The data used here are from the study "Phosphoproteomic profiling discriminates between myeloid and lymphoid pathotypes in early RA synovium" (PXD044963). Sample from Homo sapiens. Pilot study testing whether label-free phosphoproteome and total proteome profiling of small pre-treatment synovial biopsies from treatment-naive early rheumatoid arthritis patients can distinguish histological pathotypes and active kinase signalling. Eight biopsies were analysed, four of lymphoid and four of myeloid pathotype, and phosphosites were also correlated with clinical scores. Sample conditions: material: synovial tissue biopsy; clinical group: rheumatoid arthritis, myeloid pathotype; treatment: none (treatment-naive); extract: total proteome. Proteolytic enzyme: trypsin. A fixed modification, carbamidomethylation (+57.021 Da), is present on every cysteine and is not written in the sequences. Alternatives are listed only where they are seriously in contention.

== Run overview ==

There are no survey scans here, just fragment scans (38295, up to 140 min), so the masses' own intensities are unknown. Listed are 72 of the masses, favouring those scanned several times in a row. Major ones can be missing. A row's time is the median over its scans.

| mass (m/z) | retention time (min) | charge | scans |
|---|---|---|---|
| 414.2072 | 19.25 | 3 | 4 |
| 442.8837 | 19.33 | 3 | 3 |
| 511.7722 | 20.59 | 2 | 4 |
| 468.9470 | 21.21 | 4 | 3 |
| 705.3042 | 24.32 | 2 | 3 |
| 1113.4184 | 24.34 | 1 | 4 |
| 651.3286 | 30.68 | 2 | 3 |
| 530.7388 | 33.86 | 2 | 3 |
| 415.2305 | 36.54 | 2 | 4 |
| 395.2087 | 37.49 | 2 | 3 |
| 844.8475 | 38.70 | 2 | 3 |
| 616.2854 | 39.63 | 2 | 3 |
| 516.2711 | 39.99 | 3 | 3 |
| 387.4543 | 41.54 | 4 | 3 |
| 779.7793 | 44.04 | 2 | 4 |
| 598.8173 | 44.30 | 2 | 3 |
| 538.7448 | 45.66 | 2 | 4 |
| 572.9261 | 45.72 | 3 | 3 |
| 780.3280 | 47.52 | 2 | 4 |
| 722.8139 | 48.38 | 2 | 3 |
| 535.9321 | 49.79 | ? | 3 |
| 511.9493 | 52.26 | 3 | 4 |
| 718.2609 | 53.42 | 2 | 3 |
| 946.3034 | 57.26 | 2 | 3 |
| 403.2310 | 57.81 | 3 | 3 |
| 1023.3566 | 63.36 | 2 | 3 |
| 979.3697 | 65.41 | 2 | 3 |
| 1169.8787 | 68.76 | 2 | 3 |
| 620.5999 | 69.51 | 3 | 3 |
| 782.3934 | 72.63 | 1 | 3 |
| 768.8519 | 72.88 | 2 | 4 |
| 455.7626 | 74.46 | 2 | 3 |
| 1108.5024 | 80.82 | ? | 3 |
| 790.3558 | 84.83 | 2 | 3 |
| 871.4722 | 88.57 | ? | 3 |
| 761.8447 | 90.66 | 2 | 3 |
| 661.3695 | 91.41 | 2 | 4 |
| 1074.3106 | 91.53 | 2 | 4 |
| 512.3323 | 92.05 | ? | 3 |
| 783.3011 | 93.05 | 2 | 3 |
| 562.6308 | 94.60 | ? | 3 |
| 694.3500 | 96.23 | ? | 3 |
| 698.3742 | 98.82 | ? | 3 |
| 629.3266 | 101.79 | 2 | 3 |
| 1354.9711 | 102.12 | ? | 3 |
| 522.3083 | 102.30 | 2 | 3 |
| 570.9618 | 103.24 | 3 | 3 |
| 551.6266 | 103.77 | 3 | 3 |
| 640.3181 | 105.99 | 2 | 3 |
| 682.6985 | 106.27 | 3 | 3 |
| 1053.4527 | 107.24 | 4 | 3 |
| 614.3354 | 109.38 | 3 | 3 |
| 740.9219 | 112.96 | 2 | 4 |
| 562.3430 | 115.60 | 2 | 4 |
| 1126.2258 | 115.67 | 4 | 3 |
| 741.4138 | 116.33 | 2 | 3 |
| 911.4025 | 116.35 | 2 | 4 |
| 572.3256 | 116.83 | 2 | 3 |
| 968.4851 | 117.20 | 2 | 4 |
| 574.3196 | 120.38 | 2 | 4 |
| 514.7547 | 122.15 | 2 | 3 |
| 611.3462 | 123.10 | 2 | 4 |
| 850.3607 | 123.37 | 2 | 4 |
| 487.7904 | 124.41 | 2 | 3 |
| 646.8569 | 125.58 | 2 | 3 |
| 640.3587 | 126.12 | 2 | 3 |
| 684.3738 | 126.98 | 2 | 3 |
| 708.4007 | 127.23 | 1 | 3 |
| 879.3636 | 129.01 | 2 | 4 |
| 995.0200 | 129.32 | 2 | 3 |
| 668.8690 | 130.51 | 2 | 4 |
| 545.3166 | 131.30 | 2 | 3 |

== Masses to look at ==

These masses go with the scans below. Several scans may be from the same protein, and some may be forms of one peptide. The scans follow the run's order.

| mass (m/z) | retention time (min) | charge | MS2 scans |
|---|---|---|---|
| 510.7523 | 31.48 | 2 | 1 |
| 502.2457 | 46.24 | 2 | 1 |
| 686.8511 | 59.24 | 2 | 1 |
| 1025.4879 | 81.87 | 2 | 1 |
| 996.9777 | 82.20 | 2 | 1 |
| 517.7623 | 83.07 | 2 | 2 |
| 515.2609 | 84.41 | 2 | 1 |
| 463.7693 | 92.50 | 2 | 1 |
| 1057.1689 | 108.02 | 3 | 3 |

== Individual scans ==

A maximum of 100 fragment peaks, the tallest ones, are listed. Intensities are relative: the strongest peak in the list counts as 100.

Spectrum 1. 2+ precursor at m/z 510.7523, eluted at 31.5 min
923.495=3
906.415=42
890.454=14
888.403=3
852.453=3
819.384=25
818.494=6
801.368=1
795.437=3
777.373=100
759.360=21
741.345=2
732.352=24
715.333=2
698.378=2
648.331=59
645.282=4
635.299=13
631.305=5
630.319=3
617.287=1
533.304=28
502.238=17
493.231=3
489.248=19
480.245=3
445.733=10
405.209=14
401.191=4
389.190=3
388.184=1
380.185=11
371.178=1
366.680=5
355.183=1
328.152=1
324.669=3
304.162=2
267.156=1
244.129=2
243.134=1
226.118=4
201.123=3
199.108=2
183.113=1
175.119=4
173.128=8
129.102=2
Peptide: [+43.0058]-SLEDKTER
Confidence: 0.90
Other possibilities: n/a
Protein: Prothrombin (F2, P00734)
Peaks accounted for: y1 (175.119); b2-H2O (226.118); internal LE (243.134); b2 (244.129); y4++ (267.156); y2 (304.162); y5++ (324.669); y6-H2O++ (380.185); y3-NH3 (388.184); y6++ (389.190); y3 (405.209); y7++ (445.733); precursor-NH3++ (502.238); y4 (533.304); y5-H2O (630.319); y5-NH3 (631.305); y5 (648.331); y6-H2O (759.360); y6 (777.373); y7 (890.454)

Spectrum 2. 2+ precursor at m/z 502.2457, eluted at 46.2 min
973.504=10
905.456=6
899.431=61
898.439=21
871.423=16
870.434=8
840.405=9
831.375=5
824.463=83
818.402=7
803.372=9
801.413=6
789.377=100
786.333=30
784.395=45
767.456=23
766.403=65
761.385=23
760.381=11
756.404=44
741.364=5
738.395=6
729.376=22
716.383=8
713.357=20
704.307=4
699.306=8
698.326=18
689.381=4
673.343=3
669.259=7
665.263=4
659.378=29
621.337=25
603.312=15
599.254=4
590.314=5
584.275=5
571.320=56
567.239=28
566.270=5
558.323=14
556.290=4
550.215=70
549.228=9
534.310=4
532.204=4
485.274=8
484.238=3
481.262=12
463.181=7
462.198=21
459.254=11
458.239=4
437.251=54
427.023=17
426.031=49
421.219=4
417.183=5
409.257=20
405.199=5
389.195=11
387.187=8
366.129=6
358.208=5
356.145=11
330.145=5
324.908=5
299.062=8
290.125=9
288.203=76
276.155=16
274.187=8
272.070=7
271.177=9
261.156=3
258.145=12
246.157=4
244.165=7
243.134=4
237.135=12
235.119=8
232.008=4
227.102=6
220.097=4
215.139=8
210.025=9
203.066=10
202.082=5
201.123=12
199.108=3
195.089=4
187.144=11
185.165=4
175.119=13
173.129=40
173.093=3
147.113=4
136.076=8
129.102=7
Peptide: SIVHPSYNS
Confidence: 0.99
Other possibilities: n/a
Protein: Serine protease 1 (PRSS1, P00760, Bos taurus), a common contaminant
Peaks accounted for: imm. Y (136.076); a2 (173.129); b2 (201.123); y2-H2O (202.082); y2-NH3 (203.066); y2 (220.097); y3-NH3 (366.129); a4 (409.257); internal VHPS (421.219); b4 (437.251); internal PSYN (462.198); b5 (534.310); y5-H2O (549.228); y5-NH3 (550.215); y5 (567.239); b6 (621.337); y6 (704.307); a7 (756.404); b7-H2O (766.403); b7 (784.395); y7-NH3 (786.333); y7 (803.372); b8 (898.439); y8-NH3 (899.431)

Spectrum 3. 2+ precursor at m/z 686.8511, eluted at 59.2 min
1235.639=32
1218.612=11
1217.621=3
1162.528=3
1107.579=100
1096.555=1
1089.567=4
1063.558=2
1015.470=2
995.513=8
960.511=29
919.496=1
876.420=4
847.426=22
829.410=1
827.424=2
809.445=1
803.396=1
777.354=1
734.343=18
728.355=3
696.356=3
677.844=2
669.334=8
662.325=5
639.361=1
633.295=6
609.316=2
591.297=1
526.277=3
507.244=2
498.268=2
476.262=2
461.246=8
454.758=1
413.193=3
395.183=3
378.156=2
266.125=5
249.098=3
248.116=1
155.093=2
Peptide: HQFLLTGDTQGR
Confidence: 0.99
Other possibilities: n/a
Protein: Alpha-1B-glycoprotein (A1BG, P04217)
Peaks accounted for: b2-H2O (248.116); b2-NH3 (249.098); b2 (266.125); b3-H2O (395.183); b3 (413.193); y4 (461.246); b4 (526.277); y11-H2O++ (609.316); y6 (633.295); b5 (639.361); precursor-H2O++ (677.844); y7 (734.343); y8-H2O (829.410); y8 (847.426); y9 (960.511); y10-H2O (1089.567); y10 (1107.579); y11-H2O (1217.621); y11-NH3 (1218.612); y11 (1235.639)

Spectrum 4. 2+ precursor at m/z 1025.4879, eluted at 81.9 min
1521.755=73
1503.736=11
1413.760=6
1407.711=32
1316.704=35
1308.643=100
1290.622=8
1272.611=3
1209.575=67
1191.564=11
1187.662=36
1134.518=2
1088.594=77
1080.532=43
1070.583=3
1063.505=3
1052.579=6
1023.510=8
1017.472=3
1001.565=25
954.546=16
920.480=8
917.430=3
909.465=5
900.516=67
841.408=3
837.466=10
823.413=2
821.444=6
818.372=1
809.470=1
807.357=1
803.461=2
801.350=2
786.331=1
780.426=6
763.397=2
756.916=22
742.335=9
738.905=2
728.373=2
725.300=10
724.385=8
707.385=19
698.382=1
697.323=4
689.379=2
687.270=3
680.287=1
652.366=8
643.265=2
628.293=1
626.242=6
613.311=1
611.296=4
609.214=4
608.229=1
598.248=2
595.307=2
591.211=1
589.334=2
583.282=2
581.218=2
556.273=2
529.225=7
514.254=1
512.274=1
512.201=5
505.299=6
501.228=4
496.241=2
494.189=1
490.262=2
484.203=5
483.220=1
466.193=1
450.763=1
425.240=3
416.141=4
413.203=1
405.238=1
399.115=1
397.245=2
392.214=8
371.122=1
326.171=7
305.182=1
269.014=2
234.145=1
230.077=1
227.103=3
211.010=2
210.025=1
Peptide: GEDNINVVEGNEQFISASK
Confidence: 0.99
Other possibilities: n/a
Protein: Serine protease 1 (PRSS1, P00760, Bos taurus), a common contaminant
Peaks accounted for: internal DN (230.077); y2 (234.145); y3 (305.182); y4 (392.214); b4-NH3 (399.115); b4 (416.141); a5 (501.228); y5 (505.299); b5-NH3 (512.201); b5 (529.225); b6-NH3 (626.242); b6 (643.265); y6 (652.366); b7 (742.335); y7-NH3 (763.397); y7 (780.426); b8 (841.408); y8 (909.465); y9 (1023.510); y10-NH3 (1063.505); y10 (1080.532); y11-H2O (1191.564); y11 (1209.575); y12-H2O (1290.622); y12 (1308.643); y13 (1407.711); y14-H2O (1503.736); y14 (1521.755)

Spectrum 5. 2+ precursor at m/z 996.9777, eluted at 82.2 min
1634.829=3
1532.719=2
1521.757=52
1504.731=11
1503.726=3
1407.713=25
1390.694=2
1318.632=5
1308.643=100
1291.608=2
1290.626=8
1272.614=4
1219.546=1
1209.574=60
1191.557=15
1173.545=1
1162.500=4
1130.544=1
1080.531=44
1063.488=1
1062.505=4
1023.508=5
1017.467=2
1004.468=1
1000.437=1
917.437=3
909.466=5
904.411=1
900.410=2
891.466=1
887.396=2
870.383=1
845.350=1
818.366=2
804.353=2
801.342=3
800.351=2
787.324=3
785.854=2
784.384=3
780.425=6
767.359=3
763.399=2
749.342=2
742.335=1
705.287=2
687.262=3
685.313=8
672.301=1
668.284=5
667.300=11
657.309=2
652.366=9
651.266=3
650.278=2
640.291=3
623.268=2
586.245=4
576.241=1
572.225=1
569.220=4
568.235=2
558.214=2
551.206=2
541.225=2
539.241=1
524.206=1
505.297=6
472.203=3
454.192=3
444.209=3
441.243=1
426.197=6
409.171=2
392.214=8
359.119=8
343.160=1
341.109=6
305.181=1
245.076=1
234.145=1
Compared with scan 4, the neutral mass is about 57.02 Da lighter. Shared peaks include that scan's y7, y8, y9, y10, y11, y12, y13 and y14. Shifted by that mass: scan 4's b4 to 359.119 (b3 here), b5 to 472.203 (b4 here), b6 to 586.245 (b5 here), b7 to 685.313 (b6 here), b8 to 784.384 (b7 here).
Peptide: EDNINVVEGNEQFISASK
Confidence: 0.99
Other possibilities: n/a
Protein: Serine protease 1 (PRSS1, P00760, Bos taurus), a common contaminant
Peaks accounted for: y2 (234.145); b2 (245.076); y3 (305.181); b3-H2O (341.109); internal DNI (343.160); b3 (359.119); y4 (392.214); internal NINV (441.243); a4 (444.209); b4-H2O (454.192); b4 (472.203); y5 (505.297); b5-H2O (568.235); b5-NH3 (569.220); b5 (586.245); y6 (652.366); b6-H2O (667.300); b6-NH3 (668.284); b6 (685.313); y7-NH3 (763.399); b7-NH3 (767.359); y7 (780.425); b7 (784.384); y8 (909.466); y9 (1023.508); y10 (1080.531); y11-H2O (1191.557); y11 (1209.574); y12-H2O (1290.626); y12-NH3 (1291.608); y12 (1308.643); y13-NH3 (1390.694); y13 (1407.713); y14-NH3 (1504.731); y14 (1521.757); y15 (1634.829)

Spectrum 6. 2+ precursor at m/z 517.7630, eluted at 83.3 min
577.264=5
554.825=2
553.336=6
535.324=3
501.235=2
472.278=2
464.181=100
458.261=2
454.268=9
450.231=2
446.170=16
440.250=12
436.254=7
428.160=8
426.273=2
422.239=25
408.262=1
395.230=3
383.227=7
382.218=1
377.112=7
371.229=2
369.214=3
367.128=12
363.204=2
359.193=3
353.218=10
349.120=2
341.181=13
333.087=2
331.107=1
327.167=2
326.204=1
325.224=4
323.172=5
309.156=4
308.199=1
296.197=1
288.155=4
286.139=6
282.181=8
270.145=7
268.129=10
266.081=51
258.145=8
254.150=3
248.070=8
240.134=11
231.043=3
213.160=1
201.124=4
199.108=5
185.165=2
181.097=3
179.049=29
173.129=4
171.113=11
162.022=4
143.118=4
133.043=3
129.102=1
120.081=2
Peptide: VASISLPTSC
Confidence: 0.99
Other possibilities: n/a
Protein: Serine protease 1 (PRSS1, P00760, Bos taurus), a common contaminant
Peaks accounted for: imm. C(cam) (133.043); a2 (143.118); b2 (171.113); internal SI-CO (173.129); y1 (179.049); internal PT-H2O (181.097); internal PT (199.108); internal SI (201.124); b3-H2O (240.134); y2-H2O (248.070); b3 (258.145); y2 (266.081); internal PTS-H2O (268.129); internal SIS-H2O (270.145); internal PTS (286.139); internal SIS (288.155); y3-H2O (349.120); b4-H2O (353.218); internal ASIS (359.193); y3 (367.128); b4 (371.229); b5-H2O (440.250); y4-H2O (446.170); b5 (458.261); y4 (464.181); b6-H2O (553.336); y5 (577.264)

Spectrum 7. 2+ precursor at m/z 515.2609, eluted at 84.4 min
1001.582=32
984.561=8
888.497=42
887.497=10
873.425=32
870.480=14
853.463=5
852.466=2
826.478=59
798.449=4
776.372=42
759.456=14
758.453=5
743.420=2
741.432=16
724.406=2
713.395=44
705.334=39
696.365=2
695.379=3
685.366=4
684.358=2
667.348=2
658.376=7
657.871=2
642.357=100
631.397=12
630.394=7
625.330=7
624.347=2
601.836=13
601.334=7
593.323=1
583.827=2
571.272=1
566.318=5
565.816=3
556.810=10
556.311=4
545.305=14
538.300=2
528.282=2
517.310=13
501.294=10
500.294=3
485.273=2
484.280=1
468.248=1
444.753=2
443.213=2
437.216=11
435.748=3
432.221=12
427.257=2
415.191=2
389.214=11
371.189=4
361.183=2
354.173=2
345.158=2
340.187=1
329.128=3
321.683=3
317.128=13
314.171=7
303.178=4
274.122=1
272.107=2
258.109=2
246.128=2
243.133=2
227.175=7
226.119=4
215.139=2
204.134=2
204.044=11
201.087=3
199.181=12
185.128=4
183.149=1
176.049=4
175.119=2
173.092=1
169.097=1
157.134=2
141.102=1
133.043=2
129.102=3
Peptide: [+43.0058]-CLAPLEGAR
Confidence: 0.90
Other possibilities: n/a
Protein: Alpha-1B-glycoprotein (A1BG, P04217)
Peaks accounted for: imm. C(cam) (133.043); y1 (175.119); a1 (176.049); b1 (204.044); internal EGA (258.109); y3 (303.178); b2 (317.128); y6++ (321.683); internal PLE (340.187); y4-NH3 (415.191); y4 (432.221); internal PLEGA (468.248); y5-NH3 (528.282); y5 (545.305); y6-H2O (624.347); y6-NH3 (625.330); y6 (642.357); y7-H2O (695.379); y7-NH3 (696.365); y7 (713.395); y8 (826.478)

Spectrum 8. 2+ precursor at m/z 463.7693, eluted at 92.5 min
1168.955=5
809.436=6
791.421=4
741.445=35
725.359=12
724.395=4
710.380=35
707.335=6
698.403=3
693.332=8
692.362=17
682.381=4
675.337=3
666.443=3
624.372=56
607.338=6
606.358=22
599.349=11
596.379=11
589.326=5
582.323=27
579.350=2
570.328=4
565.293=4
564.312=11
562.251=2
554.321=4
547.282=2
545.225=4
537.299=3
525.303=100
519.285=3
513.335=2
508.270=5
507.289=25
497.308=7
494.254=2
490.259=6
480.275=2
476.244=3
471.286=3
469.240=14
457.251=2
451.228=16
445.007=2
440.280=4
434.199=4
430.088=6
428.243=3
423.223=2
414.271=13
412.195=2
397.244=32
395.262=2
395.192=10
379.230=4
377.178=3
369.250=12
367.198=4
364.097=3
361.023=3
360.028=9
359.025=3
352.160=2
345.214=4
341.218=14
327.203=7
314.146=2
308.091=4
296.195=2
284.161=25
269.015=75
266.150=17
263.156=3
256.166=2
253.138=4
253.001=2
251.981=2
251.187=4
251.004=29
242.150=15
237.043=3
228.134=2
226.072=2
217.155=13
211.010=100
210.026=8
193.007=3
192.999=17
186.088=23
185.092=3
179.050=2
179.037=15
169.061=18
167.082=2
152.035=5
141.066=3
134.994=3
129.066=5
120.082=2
Peptide: GQPSVLQVV
Confidence: 0.99
Other possibilities: n/a
Protein: Prothrombin (F2, P00734)
Peaks accounted for: b2-NH3 (169.061); b2 (186.088); y2 (217.155); internal PSV-H2O (266.150); internal PSV (284.161); y3-H2O (327.203); internal VLQ (341.218); y3 (345.214); b4-H2O (352.160); internal PSVL (397.244); b5-H2O (451.228); b5 (469.240); internal PSVLQ (525.303); b6-H2O (564.312); b6-NH3 (565.293); b6 (582.323); internal PSVLQV (624.372); b7-H2O (692.362); b7 (710.380); y7 (741.445)

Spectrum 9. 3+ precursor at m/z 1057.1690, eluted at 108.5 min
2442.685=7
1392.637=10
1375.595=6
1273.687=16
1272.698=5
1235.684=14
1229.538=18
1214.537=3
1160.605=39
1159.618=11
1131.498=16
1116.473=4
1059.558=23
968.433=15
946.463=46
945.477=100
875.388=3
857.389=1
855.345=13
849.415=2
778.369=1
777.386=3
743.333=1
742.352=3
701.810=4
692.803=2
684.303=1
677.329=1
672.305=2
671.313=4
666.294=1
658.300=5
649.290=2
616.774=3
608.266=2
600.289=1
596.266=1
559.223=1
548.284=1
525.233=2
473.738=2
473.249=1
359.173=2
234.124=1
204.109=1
Peptide: NFPPSQDASGDLYTTSSQLTLPATQ[+0.9840]CLAGK
Confidence: 0.90
Other possibilities: n/a
Protein: Immunoglobulin heavy constant alpha 1 (IGHA1, P01876)
Peaks accounted for: a2 (234.124); b3 (359.173); y9++ (473.738); internal PPSQD (525.233); y5 (548.284); internal PATQ[+0.9840]C (559.223); internal PPSQDA (596.266); b6 (671.313); internal PATQ[+0.9840]CL (672.305); y6 (677.329); y7 (778.369); y8 (849.415); b8 (857.389); y9 (946.463); y10 (1059.558); b11 (1116.473); y11 (1160.605); b12 (1229.538); y12 (1273.687); b13-NH3 (1375.595)

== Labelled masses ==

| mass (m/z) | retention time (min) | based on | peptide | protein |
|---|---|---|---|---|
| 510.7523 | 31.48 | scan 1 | [+43.0058]-SLEDKTER | F2 |
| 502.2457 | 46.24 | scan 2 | SIVHPSYNS | PRSS1 of Bos taurus, a contaminant |
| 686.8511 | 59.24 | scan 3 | HQFLLTGDTQGR | A1BG |
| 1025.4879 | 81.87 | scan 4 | GEDNINVVEGNEQFISASK | PRSS1 of Bos taurus, a contaminant |
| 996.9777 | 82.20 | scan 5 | EDNINVVEGNEQFISASK | PRSS1 of Bos taurus, a contaminant |
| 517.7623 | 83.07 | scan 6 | VASISLPTSC | PRSS1 of Bos taurus, a contaminant |
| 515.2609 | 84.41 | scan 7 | [+43.0058]-CLAPLEGAR | A1BG |
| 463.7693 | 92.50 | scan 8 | GQPSVLQVV | F2 |
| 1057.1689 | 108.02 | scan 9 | NFPPSQDASGDLYTTSSQLTLPATQ[+0.9840]CLAGK | IGHA1 |

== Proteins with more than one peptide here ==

- Scans 1 and 8: 2 peptides of Prothrombin (F2, P00734). These scans cover residues 346-353 and 518-526 of its 622 residues.
- Scans 2, 4, 5 and 6: 4 peptides of Serine protease 1 (PRSS1, P00760, Bos taurus), a common contaminant. These scans cover residues 74-101 and 123-132 of its 246 residues.
- Scans 3 and 7: 2 peptides of Alpha-1B-glycoprotein (A1BG, P04217). These scans cover residues 79-90 and 325-333 of its 495 residues.